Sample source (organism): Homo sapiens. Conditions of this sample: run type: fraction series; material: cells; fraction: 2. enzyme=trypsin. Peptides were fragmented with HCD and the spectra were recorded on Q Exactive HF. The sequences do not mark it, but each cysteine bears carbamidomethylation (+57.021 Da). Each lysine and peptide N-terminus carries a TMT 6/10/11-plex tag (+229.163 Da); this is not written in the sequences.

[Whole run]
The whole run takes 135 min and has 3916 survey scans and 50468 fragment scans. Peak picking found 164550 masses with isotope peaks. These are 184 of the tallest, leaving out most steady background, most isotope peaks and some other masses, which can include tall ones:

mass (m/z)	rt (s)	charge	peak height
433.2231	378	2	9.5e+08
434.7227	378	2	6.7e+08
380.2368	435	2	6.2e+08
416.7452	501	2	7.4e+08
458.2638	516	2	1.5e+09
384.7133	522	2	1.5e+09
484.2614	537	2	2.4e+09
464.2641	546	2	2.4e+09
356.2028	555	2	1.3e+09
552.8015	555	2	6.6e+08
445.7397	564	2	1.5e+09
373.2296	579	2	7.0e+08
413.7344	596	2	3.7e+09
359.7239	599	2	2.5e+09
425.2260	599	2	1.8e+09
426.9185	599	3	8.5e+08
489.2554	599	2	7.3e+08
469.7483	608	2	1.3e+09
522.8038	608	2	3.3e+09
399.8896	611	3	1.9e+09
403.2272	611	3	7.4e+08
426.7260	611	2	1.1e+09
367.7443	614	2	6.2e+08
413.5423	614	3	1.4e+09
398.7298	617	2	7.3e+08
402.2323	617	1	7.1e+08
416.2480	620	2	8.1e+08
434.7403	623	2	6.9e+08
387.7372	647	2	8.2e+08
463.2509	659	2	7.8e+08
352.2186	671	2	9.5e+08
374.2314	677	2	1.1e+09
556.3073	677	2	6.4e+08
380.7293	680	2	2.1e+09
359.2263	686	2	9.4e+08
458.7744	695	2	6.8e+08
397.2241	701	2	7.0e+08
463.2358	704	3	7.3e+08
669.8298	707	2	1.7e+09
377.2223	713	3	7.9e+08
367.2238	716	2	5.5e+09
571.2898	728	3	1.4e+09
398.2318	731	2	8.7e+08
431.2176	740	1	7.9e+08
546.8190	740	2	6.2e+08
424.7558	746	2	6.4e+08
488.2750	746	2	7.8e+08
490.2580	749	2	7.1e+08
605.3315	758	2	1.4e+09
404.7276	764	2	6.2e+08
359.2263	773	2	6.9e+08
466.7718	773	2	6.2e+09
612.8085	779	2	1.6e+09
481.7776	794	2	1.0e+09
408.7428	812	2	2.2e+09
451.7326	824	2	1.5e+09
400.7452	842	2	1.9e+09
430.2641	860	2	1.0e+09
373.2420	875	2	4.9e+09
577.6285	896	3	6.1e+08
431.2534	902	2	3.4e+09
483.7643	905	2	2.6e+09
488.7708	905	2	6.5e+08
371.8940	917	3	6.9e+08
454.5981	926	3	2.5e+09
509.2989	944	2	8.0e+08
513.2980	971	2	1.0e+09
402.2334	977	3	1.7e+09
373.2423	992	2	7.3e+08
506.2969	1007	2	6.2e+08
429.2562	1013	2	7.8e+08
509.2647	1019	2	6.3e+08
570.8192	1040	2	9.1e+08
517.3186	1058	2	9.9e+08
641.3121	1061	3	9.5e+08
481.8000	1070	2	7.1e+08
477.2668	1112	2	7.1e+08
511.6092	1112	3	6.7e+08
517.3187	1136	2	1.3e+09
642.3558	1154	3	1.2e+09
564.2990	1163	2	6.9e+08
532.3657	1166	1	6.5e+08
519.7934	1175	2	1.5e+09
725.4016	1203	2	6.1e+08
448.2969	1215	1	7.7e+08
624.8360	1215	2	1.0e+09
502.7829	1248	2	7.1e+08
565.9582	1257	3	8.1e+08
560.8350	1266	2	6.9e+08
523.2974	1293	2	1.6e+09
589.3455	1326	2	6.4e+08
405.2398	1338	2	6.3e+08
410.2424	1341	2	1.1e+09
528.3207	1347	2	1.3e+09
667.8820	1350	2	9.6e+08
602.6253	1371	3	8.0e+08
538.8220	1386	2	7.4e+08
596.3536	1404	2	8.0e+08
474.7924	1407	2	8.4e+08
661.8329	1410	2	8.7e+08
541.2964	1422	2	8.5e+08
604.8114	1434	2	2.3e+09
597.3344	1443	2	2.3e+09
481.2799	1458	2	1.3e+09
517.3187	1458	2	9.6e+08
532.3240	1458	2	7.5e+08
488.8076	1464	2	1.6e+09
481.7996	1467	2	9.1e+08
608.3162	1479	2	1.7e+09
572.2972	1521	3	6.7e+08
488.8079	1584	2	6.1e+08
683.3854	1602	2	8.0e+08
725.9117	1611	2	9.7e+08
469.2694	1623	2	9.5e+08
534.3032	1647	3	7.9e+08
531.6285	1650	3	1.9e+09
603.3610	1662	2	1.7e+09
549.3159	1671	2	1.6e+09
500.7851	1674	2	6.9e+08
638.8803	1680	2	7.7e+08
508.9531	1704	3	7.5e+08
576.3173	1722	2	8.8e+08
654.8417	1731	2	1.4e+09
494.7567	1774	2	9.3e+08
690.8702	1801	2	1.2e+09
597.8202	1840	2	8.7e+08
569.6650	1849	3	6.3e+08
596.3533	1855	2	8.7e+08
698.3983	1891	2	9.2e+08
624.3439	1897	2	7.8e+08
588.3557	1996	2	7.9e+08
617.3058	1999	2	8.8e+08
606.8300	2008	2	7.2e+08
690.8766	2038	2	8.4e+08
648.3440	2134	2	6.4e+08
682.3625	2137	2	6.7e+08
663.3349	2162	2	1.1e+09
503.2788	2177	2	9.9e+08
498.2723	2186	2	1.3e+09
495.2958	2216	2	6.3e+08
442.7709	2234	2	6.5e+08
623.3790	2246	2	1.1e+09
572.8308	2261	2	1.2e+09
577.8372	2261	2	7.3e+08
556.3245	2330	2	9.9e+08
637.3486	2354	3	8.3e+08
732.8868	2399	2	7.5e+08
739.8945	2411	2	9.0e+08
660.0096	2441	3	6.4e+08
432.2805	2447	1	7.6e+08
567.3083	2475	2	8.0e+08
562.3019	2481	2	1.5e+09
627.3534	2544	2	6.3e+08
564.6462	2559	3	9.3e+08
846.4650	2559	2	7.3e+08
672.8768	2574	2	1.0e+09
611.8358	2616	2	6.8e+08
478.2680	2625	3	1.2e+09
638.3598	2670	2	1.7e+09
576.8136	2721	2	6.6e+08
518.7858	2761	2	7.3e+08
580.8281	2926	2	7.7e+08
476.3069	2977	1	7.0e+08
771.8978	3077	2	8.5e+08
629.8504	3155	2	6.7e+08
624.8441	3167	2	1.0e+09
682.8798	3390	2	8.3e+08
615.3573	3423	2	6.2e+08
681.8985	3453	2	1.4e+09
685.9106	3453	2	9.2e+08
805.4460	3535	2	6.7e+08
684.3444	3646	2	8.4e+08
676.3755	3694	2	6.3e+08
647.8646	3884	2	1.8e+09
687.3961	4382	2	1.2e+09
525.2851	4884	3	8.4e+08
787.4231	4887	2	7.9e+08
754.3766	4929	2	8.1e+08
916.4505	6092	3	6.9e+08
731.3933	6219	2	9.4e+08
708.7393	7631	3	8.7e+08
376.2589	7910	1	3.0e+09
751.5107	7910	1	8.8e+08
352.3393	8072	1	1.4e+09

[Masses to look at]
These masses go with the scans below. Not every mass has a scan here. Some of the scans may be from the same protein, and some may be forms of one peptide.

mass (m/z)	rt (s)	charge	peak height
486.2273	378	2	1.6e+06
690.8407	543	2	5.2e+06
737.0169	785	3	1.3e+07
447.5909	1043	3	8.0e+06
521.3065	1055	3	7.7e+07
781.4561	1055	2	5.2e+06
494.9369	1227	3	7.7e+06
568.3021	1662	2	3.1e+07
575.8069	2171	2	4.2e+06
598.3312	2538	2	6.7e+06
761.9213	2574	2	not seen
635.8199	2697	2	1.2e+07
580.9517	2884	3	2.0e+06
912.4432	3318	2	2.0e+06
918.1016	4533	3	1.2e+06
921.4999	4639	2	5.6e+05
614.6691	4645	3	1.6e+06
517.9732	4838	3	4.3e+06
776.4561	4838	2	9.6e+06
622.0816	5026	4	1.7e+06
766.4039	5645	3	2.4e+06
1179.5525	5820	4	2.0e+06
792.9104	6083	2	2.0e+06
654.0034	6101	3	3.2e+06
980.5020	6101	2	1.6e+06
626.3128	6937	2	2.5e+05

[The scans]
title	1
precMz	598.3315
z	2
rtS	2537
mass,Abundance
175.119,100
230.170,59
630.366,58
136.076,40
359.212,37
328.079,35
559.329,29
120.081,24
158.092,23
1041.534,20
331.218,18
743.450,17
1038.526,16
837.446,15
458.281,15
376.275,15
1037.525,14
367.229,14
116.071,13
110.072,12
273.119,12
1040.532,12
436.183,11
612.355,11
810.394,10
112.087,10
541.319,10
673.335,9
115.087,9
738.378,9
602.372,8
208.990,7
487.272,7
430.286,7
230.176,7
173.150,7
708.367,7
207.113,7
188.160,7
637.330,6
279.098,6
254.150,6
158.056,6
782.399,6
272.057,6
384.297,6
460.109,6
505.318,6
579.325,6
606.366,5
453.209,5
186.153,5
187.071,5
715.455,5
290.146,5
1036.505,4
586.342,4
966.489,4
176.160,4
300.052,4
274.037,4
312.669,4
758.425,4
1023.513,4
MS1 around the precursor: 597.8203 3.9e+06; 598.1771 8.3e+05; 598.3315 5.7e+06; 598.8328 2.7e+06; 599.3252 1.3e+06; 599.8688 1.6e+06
Best match: EVTAIYDR
Est. probability: 99%
Could also be: none found
From: Pre-mRNA-processing factor 39 (PRPF39, Q86UA1)
Fragment ions: 112.087: imm(R-NH3) | 136.076: imm(Y) | 158.092: y1-NH3 | 175.119: y1 | 230.170: intact tag | 273.119: y2-NH3 | 279.098: int(YD) | 290.146: y2 | 331.218: a1 | 359.212: b1 | 430.286: a2 | 436.183: y3-NH3 | 453.209: y3 | 458.281: b2 | 541.319: b3-H2O | 559.329: b3 | 602.372: a4 | 612.355: b4-H2O | 630.366: b4 | 637.330: y5 | 715.455: a5 | 738.378: y6 | 743.450: b5 | 837.446: y7

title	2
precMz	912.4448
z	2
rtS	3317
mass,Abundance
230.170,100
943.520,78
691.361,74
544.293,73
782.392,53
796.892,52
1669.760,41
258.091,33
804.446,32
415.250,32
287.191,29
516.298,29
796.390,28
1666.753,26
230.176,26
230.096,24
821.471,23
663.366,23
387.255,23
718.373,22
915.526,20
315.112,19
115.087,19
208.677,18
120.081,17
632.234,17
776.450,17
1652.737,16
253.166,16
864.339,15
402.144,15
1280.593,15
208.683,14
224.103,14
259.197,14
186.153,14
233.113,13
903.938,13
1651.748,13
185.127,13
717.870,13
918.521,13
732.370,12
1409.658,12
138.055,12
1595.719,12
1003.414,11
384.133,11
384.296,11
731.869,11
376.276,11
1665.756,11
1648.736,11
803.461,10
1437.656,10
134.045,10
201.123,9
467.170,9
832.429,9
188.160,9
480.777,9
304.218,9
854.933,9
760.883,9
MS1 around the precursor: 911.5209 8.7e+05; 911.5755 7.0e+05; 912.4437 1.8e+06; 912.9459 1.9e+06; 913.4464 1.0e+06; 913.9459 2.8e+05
Best match: GQEFLRPCGSTEVD
Est. probability: 99%
Could also be: none found
From: Prolyl 4-hydroxylase subunit alpha-2 (P4HA2, O15460)
Fragment ions: 120.081: imm(F) | 134.045: y1 | 230.170: intact tag | 233.113: y2 | 259.197: a1 | 287.191: b1 | 315.112: int(PCG) | 387.255: a2 | 402.144: int(PCGS) | 415.250: b2 | 516.298: a3 | 544.293: b3 | 632.234: int(PCGSTE) | 663.366: a4 | 691.361: b4 | 731.869: b11++ | 732.370: b11++ isotope | 776.450: a5 | 796.390: b12++ | 796.892: b12++ isotope | 804.446: b5 | 864.339: y8 | 903.938: prec-NH3++ | 943.520: b6-NH3 | 1003.414: y9-NH3 | 1280.593: y11

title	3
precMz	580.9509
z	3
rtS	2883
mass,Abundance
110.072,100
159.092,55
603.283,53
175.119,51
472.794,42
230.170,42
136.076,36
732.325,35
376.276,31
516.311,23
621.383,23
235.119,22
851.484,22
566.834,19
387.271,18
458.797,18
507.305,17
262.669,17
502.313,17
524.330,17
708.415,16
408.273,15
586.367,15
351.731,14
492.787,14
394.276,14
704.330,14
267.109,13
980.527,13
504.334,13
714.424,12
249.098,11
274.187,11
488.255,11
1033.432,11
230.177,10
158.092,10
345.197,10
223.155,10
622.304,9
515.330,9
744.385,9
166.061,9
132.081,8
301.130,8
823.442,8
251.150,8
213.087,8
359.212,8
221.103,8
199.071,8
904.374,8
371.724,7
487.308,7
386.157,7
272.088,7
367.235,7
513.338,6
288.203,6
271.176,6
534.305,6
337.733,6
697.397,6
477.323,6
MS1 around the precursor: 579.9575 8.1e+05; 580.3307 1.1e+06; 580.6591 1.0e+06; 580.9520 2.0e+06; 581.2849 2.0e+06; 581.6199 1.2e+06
Best match: EEDEWDSPHIVR
Est. probability: 99%
Could also be: none found
From: Prolyl 4-hydroxylase subunit alpha-2 (P4HA2, O15460)
Fragment ions: 110.072: imm(H) | 158.092: y1-NH3 | 159.092: imm(W) | 175.119: y1 | 223.155: int(HI-CO) | 230.170: intact tag | 235.119: int(PH) | 251.150: int(HI) | 262.669: y4++ | 274.187: y2 | 359.212: b1 | 387.271: y3 | 488.255: b2 | 507.305: y4-NH3 | 524.330: y4 | 603.283: b3 | 621.383: y5 | 704.330: a4 | 708.415: y6 | 732.325: b4 | 823.442: y7 | 1033.432: b6

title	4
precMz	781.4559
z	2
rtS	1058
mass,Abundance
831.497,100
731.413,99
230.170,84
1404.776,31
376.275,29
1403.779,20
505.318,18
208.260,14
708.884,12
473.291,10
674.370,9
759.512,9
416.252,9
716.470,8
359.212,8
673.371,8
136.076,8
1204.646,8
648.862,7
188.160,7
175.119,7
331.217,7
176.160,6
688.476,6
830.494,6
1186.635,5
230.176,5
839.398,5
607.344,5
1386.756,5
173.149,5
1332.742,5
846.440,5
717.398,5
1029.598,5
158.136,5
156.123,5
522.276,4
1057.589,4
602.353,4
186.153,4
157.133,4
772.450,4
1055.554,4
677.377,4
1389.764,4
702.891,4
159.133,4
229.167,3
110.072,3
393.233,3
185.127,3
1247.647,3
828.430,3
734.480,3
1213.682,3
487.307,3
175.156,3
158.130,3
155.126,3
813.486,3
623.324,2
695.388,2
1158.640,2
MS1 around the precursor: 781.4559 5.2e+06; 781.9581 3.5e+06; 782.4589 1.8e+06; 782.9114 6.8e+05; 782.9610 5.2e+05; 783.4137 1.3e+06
Best match: EKDPEEK
Est. probability: 99%
Could also be: none found
From: Histone deacetylase 1 (HDAC1, Q13547)
Fragment ions: 230.170: intact tag | 331.217: a1 | 359.212: b1 | 376.275: y1 | 473.291: int(KD) | 487.307: y2-H2O | 505.318: y2 | 602.353: y6++ | 688.476: a2 | 716.470: b2 | 731.413: y4 | 772.450: prec-H2O++ | 813.486: b3-H2O | 828.430: y5-H2O | 831.497: b3 | 846.440: y5 | 1029.598: a5 | 1057.589: b5 | 1158.640: a6 | 1186.635: b6

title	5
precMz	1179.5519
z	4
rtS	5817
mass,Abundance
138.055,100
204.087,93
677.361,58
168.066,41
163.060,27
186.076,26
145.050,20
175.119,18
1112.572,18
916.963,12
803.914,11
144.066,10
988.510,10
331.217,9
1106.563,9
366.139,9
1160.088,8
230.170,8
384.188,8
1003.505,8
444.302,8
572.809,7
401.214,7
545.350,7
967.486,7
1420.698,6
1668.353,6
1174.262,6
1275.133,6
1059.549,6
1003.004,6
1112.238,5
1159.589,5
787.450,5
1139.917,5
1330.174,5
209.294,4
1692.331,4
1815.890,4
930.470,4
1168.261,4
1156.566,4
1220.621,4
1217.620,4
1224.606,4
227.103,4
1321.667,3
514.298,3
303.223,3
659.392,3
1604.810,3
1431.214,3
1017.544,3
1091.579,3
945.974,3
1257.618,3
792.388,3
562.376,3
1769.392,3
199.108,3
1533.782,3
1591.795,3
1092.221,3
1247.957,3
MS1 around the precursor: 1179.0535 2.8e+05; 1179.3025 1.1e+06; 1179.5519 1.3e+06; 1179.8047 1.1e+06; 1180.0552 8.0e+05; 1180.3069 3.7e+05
Best match: TLTN[Glycan:HexNAc2Hex6]QTEAELATPEGIYERPVDYLPER via the M+2 peak
Est. probability: 90%
Could also be: none found
From: Prolyl 4-hydroxylase subunit alpha-2 (P4HA2, O15460)
Fragment ions: 138.055: oxonium HexNAc fragment | 144.066: oxonium HexNAc fragment | 168.066: oxonium HexNAc-2H2O | 175.119: y1 | 186.076: oxonium HexNAc-H2O | 199.108: int(TP) | 204.087: oxonium HexNAc | 227.103: int(PE) | 230.170: intact tag | 303.223: a1 | 331.217: b1 | 366.139: oxonium HexHexNAc | 384.188: y3-NH3 | 401.214: y3 | 444.302: b2 | 514.298: y4 | 545.350: b3 | 572.809: y9++ | 659.392: b4 | 677.361: y5 | 787.450: b5 | 792.388: y6 | 803.914: y13++ | 916.963: y15++ | 967.486: y16++ | 988.510: y8 | 1003.004: y17++ | 1003.505: y17++ isotope | 1017.544: b7 | 1059.549: y18++ | 1112.238: Y0+++ | 1112.572: Y0+++ isotope | 1159.589: y20++ | 1160.088: y20++ isotope | 1217.620: b9 | 1769.392: Y1++ | 1815.890: y15-NH3

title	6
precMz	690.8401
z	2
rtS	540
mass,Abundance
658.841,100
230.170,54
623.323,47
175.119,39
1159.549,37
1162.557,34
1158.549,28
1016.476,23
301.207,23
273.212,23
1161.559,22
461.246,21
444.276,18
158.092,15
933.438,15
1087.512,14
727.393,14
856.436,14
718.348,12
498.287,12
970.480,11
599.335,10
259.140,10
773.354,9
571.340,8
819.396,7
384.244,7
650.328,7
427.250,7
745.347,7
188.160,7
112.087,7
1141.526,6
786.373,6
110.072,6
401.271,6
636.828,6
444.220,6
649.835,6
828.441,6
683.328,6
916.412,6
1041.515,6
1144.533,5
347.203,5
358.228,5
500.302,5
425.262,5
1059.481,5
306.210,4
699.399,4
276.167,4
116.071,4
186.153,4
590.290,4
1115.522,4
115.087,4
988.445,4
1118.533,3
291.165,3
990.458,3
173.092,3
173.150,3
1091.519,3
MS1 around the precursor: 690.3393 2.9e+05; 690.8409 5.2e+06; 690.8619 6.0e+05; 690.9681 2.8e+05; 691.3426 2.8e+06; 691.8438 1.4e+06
Best match: AM[Oxidation]NTQENATR
Est. probability: 99%
Could also be: none found
From: ATP-binding cassette sub-family B member 6 (ABCB6, Q9NP58)
Fragment ions: 112.087: imm(R-NH3) | 158.092: y1-NH3 | 175.119: y1 | 230.170: intact tag | 259.140: y2-NH3 | 273.212: a1 | 276.167: y2 | 301.207: b1 | 347.203: y3 | 384.244: b2-CH4SO | 444.220: y4-NH3 | 461.246: y4 | 498.287: b3-CH4SO | 590.290: y5 | 599.335: b4-CH4SO | 658.841: prec-CH4SO++ | 718.348: y6 | 727.393: b5-CH4SO | 819.396: y7 | 856.436: b6-CH4SO | 916.412: y8-NH3 | 933.438: y8 | 970.480: b7-CH4SO | 1016.476: b7-H2O | 1041.515: b8-CH4SO | 1087.512: b8-H2O

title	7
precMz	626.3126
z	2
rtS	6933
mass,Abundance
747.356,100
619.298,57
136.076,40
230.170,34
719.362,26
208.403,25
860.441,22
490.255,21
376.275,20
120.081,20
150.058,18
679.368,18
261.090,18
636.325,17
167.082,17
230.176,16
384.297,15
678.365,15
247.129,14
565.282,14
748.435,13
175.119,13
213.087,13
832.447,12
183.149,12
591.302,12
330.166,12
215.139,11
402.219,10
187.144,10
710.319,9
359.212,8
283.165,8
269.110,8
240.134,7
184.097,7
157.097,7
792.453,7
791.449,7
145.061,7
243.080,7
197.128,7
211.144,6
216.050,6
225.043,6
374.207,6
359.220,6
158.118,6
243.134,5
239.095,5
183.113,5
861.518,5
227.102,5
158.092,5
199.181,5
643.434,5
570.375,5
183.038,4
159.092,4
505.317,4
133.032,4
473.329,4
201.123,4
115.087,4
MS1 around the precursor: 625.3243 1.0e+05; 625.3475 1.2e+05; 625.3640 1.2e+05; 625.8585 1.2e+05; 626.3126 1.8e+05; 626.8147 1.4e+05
Best match: EMEQLLEM
Est. probability: 95%
Could also be: none found
From: Small kinetochore-associated protein (KNSTRN, Q9Y448)
Fragment ions: 150.058: y1 | 230.170: intact tag | 261.090: y2-H2O | 359.212: b1 | 490.255: b2 | 591.302: a3 | 619.298: b3 | 719.362: a4 | 747.356: b4 | 832.447: a5 | 860.441: b5

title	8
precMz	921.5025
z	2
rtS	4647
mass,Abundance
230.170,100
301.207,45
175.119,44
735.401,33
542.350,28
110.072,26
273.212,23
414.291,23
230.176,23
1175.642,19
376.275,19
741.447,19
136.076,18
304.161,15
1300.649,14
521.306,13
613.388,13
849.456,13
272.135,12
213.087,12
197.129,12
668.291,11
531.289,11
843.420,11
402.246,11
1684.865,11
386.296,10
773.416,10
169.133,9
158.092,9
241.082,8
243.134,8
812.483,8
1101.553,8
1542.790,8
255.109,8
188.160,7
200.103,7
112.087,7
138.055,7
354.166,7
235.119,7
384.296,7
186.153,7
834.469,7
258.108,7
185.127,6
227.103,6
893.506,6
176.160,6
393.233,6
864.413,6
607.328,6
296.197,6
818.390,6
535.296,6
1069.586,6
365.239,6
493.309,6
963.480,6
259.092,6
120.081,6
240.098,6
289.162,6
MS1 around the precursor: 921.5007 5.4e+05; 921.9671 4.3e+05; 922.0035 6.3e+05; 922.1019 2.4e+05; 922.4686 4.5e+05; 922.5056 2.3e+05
Best match: ALQAQAQELEELNR
Est. probability: 99%
Could also be: none found
From: Ras association domain-containing protein 7 (RASSF7, Q02833)
Fragment ions: 112.087: imm(R-NH3) | 158.092: y1-NH3 | 175.119: y1 | 230.170: intact tag | 272.135: y2-NH3 | 273.212: a1 | 289.162: y2 | 301.207: b1 | 386.296: a2 | 402.246: y3 | 414.291: b2 | 531.289: y4 | 542.350: b3 | 613.388: b4 | 741.447: b5 | 773.416: y6 | 812.483: b6 | 1069.586: b8 | 1101.553: y9 | 1300.649: y11
Apparently also in the isolation window: YCDPVVLTYQAER (2+), giving 304.161: y2 | 668.291: b3 | 864.413: b5 | 963.480: b6 | 1175.642: y10

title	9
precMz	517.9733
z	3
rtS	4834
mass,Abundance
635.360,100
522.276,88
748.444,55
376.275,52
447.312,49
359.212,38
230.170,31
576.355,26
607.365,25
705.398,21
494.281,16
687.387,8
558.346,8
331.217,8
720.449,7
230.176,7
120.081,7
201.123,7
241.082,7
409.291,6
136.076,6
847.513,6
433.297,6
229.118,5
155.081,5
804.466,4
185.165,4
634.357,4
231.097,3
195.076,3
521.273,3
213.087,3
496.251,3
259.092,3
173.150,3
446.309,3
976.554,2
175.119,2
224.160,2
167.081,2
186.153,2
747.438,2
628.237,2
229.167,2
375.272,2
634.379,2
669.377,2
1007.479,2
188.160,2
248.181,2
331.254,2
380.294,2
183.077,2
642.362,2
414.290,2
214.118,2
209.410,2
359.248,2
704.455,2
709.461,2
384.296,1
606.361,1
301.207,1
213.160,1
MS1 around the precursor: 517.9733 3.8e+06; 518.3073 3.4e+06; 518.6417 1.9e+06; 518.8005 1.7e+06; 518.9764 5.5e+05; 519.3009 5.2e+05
Best match: EYILVEEAK
Est. probability: 99%
Could also be: none found
From: Prolyl 4-hydroxylase subunit alpha-2 (P4HA2, O15460)
Fragment ions: 136.076: imm(Y) | 185.165: int(LV-CO) | 201.123: int(VE-CO) | 213.160: int(LV) | 224.160: y2++ | 229.118: int(VE) | 230.170: intact tag | 231.097: int(EE-CO) | 241.082: int(EE-H2O) | 259.092: int(EE) | 331.217: a1 | 359.212: b1 | 359.248: y1-NH3 | 376.275: y1 | 447.312: y2 | 494.281: a2 | 522.276: b2 | 558.346: y3-H2O | 576.355: y3 | 607.365: a3 | 635.360: b3 | 687.387: y4-H2O | 705.398: y4 | 720.449: a4 | 748.444: b4 | 804.466: y5 | 847.513: b5 | 976.554: b6

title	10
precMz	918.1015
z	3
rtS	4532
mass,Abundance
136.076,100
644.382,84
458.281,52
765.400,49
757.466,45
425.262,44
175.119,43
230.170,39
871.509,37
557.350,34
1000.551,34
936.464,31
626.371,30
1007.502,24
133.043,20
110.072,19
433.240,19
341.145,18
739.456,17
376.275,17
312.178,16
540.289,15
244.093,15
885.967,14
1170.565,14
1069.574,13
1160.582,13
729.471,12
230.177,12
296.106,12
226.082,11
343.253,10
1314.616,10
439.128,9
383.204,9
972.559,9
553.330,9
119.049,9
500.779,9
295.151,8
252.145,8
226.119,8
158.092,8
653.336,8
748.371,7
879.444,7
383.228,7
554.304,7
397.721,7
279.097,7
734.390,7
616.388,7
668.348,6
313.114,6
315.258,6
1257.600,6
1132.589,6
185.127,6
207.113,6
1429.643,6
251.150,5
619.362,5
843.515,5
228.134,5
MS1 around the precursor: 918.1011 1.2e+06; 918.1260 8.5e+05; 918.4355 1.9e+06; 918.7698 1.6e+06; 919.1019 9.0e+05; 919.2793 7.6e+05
Best match: IDVSINECYDGSYAGNPQDIHR
Est. probability: 99%
Could also be: none found
From: Polycomb protein SUZ12 (SUZ12, Q15022)
Fragment ions: 110.072: imm(H) | 133.043: imm(C(cam)) | 136.076: imm(Y) | 158.092: y1-NH3 | 175.119: y1 | 226.082: int(NE-H2O) | 226.119: int(PQ) | 228.134: int(IN) | 230.170: intact tag | 244.093: int(NE) | 251.150: int(IH) | 279.097: int(YD) | 295.151: y2-NH3 | 312.178: y2 | 315.258: a1 | 341.145: int(PQD) | 343.253: b1 | 383.204: y6++ | 425.262: y3 | 439.128: int(CYD) | 458.281: b2 | 540.289: y4 | 557.350: b3 | 616.388: a4 | 626.371: b4-H2O | 644.382: b4 | 668.348: y5 | 729.471: a5 | 739.456: b5-H2O | 748.371: y6-NH3 | 757.466: b5 | 765.400: y6 | 843.515: a6 | 871.509: b6 | 879.444: y7 | 936.464: y8 | 972.559: a7 | 1000.551: b7 | 1007.502: y9 | 1132.589: a8 | 1160.582: b8 | 1170.565: y10 | 1257.600: y11 | 1314.616: y12 | 1429.643: y13

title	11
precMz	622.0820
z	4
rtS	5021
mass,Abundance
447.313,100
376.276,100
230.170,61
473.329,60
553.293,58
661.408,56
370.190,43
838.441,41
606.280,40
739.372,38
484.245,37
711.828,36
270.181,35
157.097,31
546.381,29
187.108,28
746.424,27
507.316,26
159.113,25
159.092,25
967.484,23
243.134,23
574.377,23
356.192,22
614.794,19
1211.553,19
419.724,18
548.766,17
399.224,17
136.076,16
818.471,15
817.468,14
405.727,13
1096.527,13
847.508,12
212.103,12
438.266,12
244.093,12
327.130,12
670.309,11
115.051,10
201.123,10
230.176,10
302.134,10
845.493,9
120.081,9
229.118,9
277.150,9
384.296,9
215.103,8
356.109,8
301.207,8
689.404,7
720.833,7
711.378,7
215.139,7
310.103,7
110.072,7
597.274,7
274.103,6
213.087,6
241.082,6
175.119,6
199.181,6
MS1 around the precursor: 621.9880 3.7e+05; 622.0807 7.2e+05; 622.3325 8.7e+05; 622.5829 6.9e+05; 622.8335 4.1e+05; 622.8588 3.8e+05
Best match: AHDWVEEDQTVVSVDVAK
Est. probability: 99%
Could also be: none found
From: Protein NOXP20 (FAM114A1, Q8IWE2)
Fragment ions: 110.072: imm(H) | 159.092: imm(W) | 159.113: int(VS-CO) | 187.108: int(VS) | 201.123: int(TV) | 215.103: int(VD) | 229.118: int(VE) | 230.170: intact tag | 244.093: int(DQ) | 277.150: b3++ | 301.207: b1 | 302.134: int(SVD) | 370.190: b4++ | 376.276: y1 | 419.724: b5++ | 438.266: b2 | 447.313: y2 | 484.245: b6++ | 546.381: y3 | 548.766: b7++ | 553.293: b3 | 597.274: b8-H2O++ | 606.280: b8++ | 661.408: y4 | 670.309: b9++ | 711.378: a4 | 711.828: b10-H2O++ | 720.833: b10++ | 739.372: b4 | 838.441: b5 | 847.508: y6 | 967.484: b6 | 1096.527: b7 | 1211.553: b8

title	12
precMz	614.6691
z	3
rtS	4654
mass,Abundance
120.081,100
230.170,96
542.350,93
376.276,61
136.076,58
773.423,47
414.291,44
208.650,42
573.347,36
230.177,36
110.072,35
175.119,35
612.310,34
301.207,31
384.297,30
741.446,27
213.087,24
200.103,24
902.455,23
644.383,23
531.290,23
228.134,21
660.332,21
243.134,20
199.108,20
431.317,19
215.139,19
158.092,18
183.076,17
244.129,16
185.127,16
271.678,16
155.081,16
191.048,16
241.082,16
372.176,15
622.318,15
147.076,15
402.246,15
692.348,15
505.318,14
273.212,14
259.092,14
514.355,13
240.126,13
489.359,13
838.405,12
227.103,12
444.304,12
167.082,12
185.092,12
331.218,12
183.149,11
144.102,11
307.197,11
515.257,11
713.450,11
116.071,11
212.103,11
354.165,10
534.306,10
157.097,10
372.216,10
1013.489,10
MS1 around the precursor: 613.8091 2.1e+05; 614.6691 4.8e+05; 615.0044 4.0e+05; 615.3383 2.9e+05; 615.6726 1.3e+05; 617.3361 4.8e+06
The same neutral mass as scan 8, in a different charge state and at about the same time. Shared peaks include that scan's b1, b2, b3, b5, y1, y3 and y4.
Best match: ALQAQAQELEELNR
Est. probability: 99%
Could also be: none found
From: Ras association domain-containing protein 7 (RASSF7, Q02833)
Fragment ions: 158.092: y1-NH3 | 175.119: y1 | 230.170: intact tag | 273.212: a1 | 301.207: b1 | 354.165: int(ELE-H2O) | 372.176: int(ELE) | 402.246: y3 | 414.291: b2 | 514.355: a3 | 531.290: y4 | 542.350: b3 | 660.332: y5 | 713.450: a5 | 741.446: b5 | 902.455: y7 | 1013.489: y8-NH3

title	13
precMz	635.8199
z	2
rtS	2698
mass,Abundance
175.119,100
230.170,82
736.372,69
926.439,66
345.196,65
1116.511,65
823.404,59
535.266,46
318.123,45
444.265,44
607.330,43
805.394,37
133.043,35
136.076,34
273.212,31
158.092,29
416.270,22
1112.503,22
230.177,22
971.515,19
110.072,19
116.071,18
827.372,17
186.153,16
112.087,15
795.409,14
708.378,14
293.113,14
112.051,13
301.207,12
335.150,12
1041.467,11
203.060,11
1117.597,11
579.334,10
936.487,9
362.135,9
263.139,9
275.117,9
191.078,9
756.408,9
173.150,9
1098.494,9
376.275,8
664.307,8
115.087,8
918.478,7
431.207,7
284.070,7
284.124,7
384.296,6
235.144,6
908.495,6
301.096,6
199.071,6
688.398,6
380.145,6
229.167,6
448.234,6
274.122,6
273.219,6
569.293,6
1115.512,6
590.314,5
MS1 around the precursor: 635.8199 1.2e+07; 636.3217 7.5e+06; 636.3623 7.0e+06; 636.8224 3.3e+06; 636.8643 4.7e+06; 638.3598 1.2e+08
Best match: DVYESLCR
Est. probability: 99%
Could also be: none found
From: Prolyl 4-hydroxylase subunit alpha-2 (P4HA2, O15460)
Fragment ions: 112.087: imm(R-NH3) | 133.043: imm(C(cam)) | 136.076: imm(Y) | 158.092: y1-NH3 | 175.119: y1 | 230.170: intact tag | 235.144: int(VY-CO) | 263.139: int(VY) | 274.122: int(LC) | 293.113: int(YE) | 318.123: y2-NH3 | 335.150: y2 | 345.196: b1 | 362.135: int(YES-H2O) | 380.145: int(YES) | 416.270: a2 | 431.207: y3-NH3 | 444.265: b2 | 448.234: y3 | 535.266: y4 | 579.334: a3 | 607.330: b3 | 664.307: y5 | 708.378: a4 | 736.372: b4 | 795.409: a5 | 805.394: b5-H2O | 823.404: b5 | 827.372: y6 | 908.495: a6 | 918.478: b6-H2O | 926.439: y7 | 936.487: b6

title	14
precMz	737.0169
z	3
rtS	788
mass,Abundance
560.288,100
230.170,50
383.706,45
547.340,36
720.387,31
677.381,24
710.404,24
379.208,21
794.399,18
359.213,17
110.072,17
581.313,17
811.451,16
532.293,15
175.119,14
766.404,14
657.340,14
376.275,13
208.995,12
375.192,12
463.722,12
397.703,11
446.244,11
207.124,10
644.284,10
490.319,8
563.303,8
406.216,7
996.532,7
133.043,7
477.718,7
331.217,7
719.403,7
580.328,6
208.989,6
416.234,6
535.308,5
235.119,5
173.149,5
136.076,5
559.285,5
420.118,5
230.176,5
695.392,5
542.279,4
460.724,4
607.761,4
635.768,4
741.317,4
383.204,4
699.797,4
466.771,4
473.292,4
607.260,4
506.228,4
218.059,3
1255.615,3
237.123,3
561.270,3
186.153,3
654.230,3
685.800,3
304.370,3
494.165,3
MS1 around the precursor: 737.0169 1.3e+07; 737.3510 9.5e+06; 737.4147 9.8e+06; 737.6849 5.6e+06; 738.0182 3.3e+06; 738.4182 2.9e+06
Best match: ESNPHCGSDGQTYGNK
Est. probability: 99%
Could also be: none found
From: Serine protease inhibitor Kazal-type 6 (SPINK6, Q6UWN8)
Fragment ions: 110.072: imm(H) | 133.043: imm(C(cam)) | 136.076: imm(Y) | 207.124: int(PH-CO) | 218.059: int(CG) | 230.170: intact tag | 235.119: int(PH) | 331.217: a1 | 359.213: b1 | 376.275: y1 | 397.703: b5++ | 420.118: int(CGSD) | 446.244: b2 | 473.292: y2-NH3 | 477.718: b6++ | 490.319: y2 | 506.228: b7++ | 532.293: a3 | 542.279: b3-H2O | 547.340: y3 | 560.288: b3 | 607.260: b9++ | 607.761: b9++ isotope | 635.768: b10++ | 654.230: int(PHCGSD) | 657.340: b4 | 699.797: b11++ | 710.404: y4 | 741.317: b12-H2O++ | 766.404: a5 | 794.399: b5 | 811.451: y5 | 996.532: y7 | 1255.615: y10

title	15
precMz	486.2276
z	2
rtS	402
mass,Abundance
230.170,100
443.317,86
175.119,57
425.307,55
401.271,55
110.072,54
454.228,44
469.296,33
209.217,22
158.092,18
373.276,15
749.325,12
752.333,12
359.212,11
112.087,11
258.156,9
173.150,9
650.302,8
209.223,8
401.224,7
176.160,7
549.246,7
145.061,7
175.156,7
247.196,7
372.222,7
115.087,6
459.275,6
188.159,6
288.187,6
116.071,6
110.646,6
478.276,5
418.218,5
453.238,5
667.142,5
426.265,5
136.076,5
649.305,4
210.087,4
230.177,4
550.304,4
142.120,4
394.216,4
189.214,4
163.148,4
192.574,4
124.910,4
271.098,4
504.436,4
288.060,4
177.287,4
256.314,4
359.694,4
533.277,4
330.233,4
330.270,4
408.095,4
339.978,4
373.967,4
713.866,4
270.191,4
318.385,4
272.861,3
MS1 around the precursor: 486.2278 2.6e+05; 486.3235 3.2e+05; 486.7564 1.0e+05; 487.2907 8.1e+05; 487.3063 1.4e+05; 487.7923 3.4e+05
Best match: unknown

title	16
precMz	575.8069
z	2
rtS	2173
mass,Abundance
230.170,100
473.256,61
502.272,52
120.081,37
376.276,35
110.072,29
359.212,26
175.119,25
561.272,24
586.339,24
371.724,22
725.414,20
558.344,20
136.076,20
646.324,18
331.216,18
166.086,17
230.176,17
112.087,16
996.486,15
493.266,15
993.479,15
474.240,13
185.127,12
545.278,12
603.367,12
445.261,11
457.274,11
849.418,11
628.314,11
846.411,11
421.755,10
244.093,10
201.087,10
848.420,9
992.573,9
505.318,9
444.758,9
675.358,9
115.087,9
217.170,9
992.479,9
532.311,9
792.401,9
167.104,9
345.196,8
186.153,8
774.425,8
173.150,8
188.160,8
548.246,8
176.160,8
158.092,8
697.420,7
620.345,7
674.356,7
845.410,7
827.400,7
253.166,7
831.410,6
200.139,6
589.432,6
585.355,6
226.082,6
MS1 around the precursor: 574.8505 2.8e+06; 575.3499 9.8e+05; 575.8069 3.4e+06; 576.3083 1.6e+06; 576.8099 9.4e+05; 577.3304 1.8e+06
Best match: ENIRQDF
Est. probability: 85%
Could also be: anything else, 15%
From: Pre-mRNA-splicing factor SPF27 (BCAS2, O75934)
Fragment ions: 112.087: imm(R-NH3) | 120.081: imm(F) | 166.086: y1 | 230.170: intact tag | 331.216: a1 | 359.212: b1 | 371.724: b4++ | 445.261: a2 | 473.256: b2 | 493.266: b6++ | 548.246: y4-NH3 | 558.344: a3 | 586.339: b3 | 725.414: b4-NH3 | 792.401: y6

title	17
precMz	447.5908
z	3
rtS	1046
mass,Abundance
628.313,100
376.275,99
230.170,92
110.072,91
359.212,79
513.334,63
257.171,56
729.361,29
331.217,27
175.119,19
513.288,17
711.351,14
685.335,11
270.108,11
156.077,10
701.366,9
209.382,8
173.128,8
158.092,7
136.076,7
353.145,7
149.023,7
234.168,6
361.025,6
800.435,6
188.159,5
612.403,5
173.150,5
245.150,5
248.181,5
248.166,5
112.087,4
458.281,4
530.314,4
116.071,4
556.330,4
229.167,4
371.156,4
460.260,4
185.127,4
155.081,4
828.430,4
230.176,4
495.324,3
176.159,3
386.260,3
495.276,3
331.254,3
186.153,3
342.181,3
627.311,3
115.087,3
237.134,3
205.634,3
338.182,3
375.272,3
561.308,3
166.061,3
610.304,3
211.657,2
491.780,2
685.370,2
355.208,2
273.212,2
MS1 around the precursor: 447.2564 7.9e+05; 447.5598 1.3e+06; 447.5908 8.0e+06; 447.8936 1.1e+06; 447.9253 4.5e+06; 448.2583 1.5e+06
Best match: EPGDTVHK
Est. probability: 99%
Could also be: none found
From: p21-activated protein kinase-interacting protein 1 (PAK1IP1, Q9NWT1)
Fragment ions: 110.072: imm(H) | 155.081: int(PG) | 230.170: intact tag | 237.134: int(VH) | 257.171: y2++ | 270.108: int(PGD) | 331.217: a1 | 338.182: int(TVH) | 359.212: b1 | 371.156: int(PGDT) | 376.275: y1 | 491.780: y7++ | 495.276: b3-H2O | 495.324: y2-H2O | 513.288: b3 | 513.334: y2 | 610.304: b4-H2O | 612.403: y3 | 628.313: b4 | 701.366: a5 | 711.351: b5-H2O | 729.361: b5 | 800.435: a6 | 828.430: b6

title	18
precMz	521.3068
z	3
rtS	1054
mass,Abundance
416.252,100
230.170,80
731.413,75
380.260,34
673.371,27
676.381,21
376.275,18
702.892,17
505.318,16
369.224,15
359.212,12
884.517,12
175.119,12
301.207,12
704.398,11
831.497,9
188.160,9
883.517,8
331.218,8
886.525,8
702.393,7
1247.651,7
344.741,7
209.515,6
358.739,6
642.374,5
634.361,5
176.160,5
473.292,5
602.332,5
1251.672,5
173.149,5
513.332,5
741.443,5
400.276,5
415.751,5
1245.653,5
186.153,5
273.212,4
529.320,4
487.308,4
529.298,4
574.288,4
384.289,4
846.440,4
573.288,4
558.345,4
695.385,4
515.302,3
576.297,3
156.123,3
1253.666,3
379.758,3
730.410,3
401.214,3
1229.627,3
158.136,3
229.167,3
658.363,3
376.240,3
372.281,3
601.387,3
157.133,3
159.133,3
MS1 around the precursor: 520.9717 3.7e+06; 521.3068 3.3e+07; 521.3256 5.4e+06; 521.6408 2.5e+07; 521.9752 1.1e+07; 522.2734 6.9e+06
Same neutral mass as scan 4, at another charge and at about the same time. Shared peaks include that scan's b1, b3, y1, y2, y4 and y5.
Best match: EKDPEEK
Est. probability: 99%
Could also be: none found
From: Histone deacetylase 1 (HDAC1, Q13547)
Fragment ions: 230.170: intact tag | 331.218: a1 | 358.739: b2++ | 359.212: b1 | 376.275: y1 | 416.252: b3++ | 487.308: y2-H2O | 505.318: y2 | 515.302: prec-H2O+++ | 529.298: b5++ | 634.361: y3 | 731.413: y4 | 831.497: b3 | 846.440: y5

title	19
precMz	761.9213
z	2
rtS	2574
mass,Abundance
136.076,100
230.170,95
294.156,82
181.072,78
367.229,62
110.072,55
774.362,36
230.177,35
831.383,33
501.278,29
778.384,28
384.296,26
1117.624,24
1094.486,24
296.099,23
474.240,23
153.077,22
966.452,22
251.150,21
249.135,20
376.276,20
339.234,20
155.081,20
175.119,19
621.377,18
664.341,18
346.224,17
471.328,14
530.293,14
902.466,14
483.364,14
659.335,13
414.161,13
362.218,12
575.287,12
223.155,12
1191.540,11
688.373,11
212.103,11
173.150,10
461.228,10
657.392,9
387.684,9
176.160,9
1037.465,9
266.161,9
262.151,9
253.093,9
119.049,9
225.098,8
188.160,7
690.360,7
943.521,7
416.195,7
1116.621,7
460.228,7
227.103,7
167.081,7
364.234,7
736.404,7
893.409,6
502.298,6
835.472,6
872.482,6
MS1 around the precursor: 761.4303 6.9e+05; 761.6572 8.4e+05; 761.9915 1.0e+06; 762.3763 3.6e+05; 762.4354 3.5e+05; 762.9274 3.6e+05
Best match: EDTIVDGTSK
Est. probability: 90%
Could also be: none found
From: Pseudouridylate synthase PUS7L (PUS7L, Q9H0K6)
Fragment ions: 230.170: intact tag | 376.276: y1 | 474.240: b2 | 575.287: b3 | 621.377: y4 | 688.373: b4 | 736.404: y5 | 835.472: y6 | 902.466: b6

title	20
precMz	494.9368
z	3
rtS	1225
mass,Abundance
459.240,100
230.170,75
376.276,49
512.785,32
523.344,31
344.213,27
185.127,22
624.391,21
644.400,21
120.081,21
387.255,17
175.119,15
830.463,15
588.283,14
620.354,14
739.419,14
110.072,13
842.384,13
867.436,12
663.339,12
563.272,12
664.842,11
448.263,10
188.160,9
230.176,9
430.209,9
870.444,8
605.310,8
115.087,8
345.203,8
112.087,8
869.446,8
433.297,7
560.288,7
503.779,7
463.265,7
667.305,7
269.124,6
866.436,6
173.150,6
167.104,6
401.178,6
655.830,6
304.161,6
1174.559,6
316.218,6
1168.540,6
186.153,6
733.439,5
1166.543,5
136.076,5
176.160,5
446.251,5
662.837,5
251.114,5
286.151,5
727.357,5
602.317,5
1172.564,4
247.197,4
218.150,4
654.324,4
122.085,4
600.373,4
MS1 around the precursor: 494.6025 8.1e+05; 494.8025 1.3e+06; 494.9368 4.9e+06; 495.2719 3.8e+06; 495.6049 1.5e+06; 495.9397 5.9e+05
Best match: NDERDTFK
Est. probability: 99%
Could also be: none found
From: Prolyl 4-hydroxylase subunit alpha-2 (P4HA2, O15460)
Fragment ions: 112.087: imm(R-NH3) | 120.081: imm(F) | 230.170: intact tag | 286.151: int(ER) | 316.218: a1 | 344.213: b1 | 376.276: y1 | 401.178: int(DER) | 430.209: b5++ | 448.263: y5++ | 459.240: b2 | 503.779: y6-H2O++ | 512.785: y6++ | 523.344: y2 | 560.288: a3 | 588.283: b3 | 624.391: y3 | 727.357: b4-NH3 | 739.419: y4 | 842.384: b5-NH3

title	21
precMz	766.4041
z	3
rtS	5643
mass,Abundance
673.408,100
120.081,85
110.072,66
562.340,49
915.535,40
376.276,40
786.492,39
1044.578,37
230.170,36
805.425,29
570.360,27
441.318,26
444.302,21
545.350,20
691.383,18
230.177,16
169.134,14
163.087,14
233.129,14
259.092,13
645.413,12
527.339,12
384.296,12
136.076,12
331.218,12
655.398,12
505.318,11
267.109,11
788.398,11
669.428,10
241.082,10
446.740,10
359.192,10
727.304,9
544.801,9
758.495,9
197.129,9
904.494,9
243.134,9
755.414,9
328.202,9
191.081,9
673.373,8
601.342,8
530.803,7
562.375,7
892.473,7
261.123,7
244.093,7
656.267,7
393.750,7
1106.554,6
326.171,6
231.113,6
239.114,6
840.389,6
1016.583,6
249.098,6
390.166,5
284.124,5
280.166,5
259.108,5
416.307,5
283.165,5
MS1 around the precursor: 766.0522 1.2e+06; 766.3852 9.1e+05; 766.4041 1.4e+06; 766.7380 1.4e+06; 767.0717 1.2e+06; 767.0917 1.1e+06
Best match: TITQIEEFSDVNEGEK
Est. probability: 99%
Could also be: none found
From: Polycomb protein SUZ12 (SUZ12, Q15022)
Fragment ions: 120.081: imm(F) | 230.170: intact tag | 241.082: int(EE-H2O) | 243.134: int(IE) | 244.093: int(NE) | 259.092: int(EE) | 331.218: b1 | 376.276: y1 | 416.307: a2 | 444.302: b2 | 505.318: y2 | 527.339: b3-H2O | 545.350: b3 | 562.340: y3 | 645.413: a4 | 655.398: b4-H2O | 673.373: y4-H2O | 673.408: b4 | 691.383: y4 | 758.495: a5 | 786.492: b5 | 788.398: y5-NH3 | 805.425: y5 | 904.494: y6 | 915.535: b6 | 1016.583: a7 | 1044.578: b7 | 1106.554: y8

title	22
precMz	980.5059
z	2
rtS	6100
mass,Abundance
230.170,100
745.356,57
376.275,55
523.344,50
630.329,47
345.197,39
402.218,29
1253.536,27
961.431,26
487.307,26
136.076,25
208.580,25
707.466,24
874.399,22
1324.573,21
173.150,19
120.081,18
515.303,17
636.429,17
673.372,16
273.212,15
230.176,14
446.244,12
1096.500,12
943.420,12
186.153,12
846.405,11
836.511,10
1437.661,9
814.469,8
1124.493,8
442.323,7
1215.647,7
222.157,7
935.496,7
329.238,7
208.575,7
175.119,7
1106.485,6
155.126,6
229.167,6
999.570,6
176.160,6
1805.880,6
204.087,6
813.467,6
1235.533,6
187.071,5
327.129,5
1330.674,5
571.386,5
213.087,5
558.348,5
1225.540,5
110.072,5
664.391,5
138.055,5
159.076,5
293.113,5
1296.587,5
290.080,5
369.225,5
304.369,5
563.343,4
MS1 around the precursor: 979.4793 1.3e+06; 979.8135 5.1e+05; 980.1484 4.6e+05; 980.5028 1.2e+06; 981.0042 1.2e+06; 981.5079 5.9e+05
Best match: DGIDDESYEAIFK
Est. probability: 99%
Could also be: none found
From: Histone deacetylase 1 (HDAC1, Q13547)
Fragment ions: 120.081: imm(F) | 136.076: imm(Y) | 230.170: intact tag | 293.113: int(YE) | 345.197: b1 | 376.275: y1 | 402.218: b2 | 487.307: a3 | 515.303: b3 | 523.344: y2 | 630.329: b4 | 636.429: y3 | 707.466: y4 | 745.356: b5 | 836.511: y5 | 846.405: a6 | 874.399: b6 | 943.420: b7-H2O | 961.431: b7 | 999.570: y6 | 1096.500: a8 | 1106.485: b8-H2O | 1124.493: b8 | 1215.647: y8 | 1225.540: a9 | 1235.533: b9-H2O | 1253.536: b9 | 1296.587: a10 | 1324.573: b10 | 1330.674: y9 | 1437.661: b11

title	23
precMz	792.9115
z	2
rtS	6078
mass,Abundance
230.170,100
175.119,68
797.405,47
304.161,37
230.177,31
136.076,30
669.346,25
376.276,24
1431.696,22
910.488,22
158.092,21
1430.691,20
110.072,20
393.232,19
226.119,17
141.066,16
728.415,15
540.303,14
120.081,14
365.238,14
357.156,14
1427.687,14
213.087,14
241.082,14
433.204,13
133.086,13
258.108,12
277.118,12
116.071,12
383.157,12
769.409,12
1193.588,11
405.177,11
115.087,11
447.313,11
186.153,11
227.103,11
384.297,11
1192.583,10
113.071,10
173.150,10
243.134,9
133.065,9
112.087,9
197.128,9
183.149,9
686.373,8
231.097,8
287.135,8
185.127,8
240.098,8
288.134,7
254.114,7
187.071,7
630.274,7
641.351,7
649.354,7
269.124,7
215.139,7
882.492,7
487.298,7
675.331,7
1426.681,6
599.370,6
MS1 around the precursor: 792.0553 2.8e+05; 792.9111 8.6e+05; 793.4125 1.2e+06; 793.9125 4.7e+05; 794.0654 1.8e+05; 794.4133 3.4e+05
Best match: YFEQLLEEER
Est. probability: 99%
Could also be: none found
From: Prolyl 4-hydroxylase subunit alpha-2 (P4HA2, O15460)
Fragment ions: 112.087: imm(R-NH3) | 120.081: imm(F) | 136.076: imm(Y) | 158.092: y1-NH3 | 175.119: y1 | 230.170: intact tag | 287.135: y2-NH3 | 304.161: y2 | 365.238: a1 | 393.232: b1 | 405.177: int(FEQ) | 433.204: y3 | 540.303: b2 | 641.351: a3 | 669.346: b3 | 675.331: y5 | 769.409: a4 | 797.405: b4 | 882.492: a5 | 910.488: b5 | 1192.583: y9 | 1193.588: y9 isotope

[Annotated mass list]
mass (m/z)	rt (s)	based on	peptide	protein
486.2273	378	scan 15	not assigned	-
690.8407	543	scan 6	AM[Oxidation]NTQENATR	ABCB6
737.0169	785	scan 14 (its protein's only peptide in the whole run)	ESNPHCGSDGQTYGNK	SPINK6 (rests on one peptide)
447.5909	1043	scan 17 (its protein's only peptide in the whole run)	EPGDTVHK	PAK1IP1 (rests on one peptide)
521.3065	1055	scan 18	EKDPEEK	HDAC1
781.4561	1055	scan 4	EKDPEEK	HDAC1
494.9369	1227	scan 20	NDERDTFK	P4HA2
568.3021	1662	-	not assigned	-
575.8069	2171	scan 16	ENIRQDF	BCAS2
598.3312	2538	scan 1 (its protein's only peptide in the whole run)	EVTAIYDR	PRPF39 (rests on one peptide)
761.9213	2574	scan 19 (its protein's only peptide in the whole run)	EDTIVDGTSK	PUS7L (rests on one peptide)
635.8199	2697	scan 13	DVYESLCR	P4HA2
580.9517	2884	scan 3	EEDEWDSPHIVR	P4HA2
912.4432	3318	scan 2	GQEFLRPCGSTEVD	P4HA2
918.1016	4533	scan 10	IDVSINECYDGSYAGNPQDIHR	SUZ12
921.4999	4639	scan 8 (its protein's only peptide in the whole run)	ALQAQAQELEELNR	RASSF7 (rests on one peptide)
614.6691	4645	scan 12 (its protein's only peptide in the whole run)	ALQAQAQELEELNR	RASSF7 (rests on one peptide)
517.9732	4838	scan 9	EYILVEEAK	P4HA2
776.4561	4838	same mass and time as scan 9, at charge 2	EYILVEEAK	P4HA2
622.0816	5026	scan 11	AHDWVEEDQTVVSVDVAK	FAM114A1
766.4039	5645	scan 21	TITQIEEFSDVNEGEK	SUZ12
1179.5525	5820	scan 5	TLTN[Glycan:HexNAc2Hex6]QTEAELATPEGIYERPVDYLPER via the M+2 peak	P4HA2
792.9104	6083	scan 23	YFEQLLEEER	P4HA2
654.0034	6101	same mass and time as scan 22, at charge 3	DGIDDESYEAIFK	HDAC1
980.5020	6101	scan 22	DGIDDESYEAIFK	HDAC1
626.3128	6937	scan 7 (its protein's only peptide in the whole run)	EMEQLLEM	KNSTRN (rests on one peptide)

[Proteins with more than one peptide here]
- Scans 2, 3, 5, 9, 13, 20 and 23: 7 peptides of Prolyl 4-hydroxylase subunit alpha-2 (P4HA2, O15460). These scans cover residues 46-54, 249-258, 261-295, 329-340, 436-443 and 522-535 of its 535 residues.
- Scans 4, 18 and 22: 2 peptides of Histone deacetylase 1 (HDAC1, Q13547). These scans cover residues 230-242 and 450-456 of its 482 residues.
- Scans 10 and 21: 2 peptides of Polycomb protein SUZ12 (SUZ12, Q15022). These scans cover residues 487-508 and 596-611 of its 739 residues.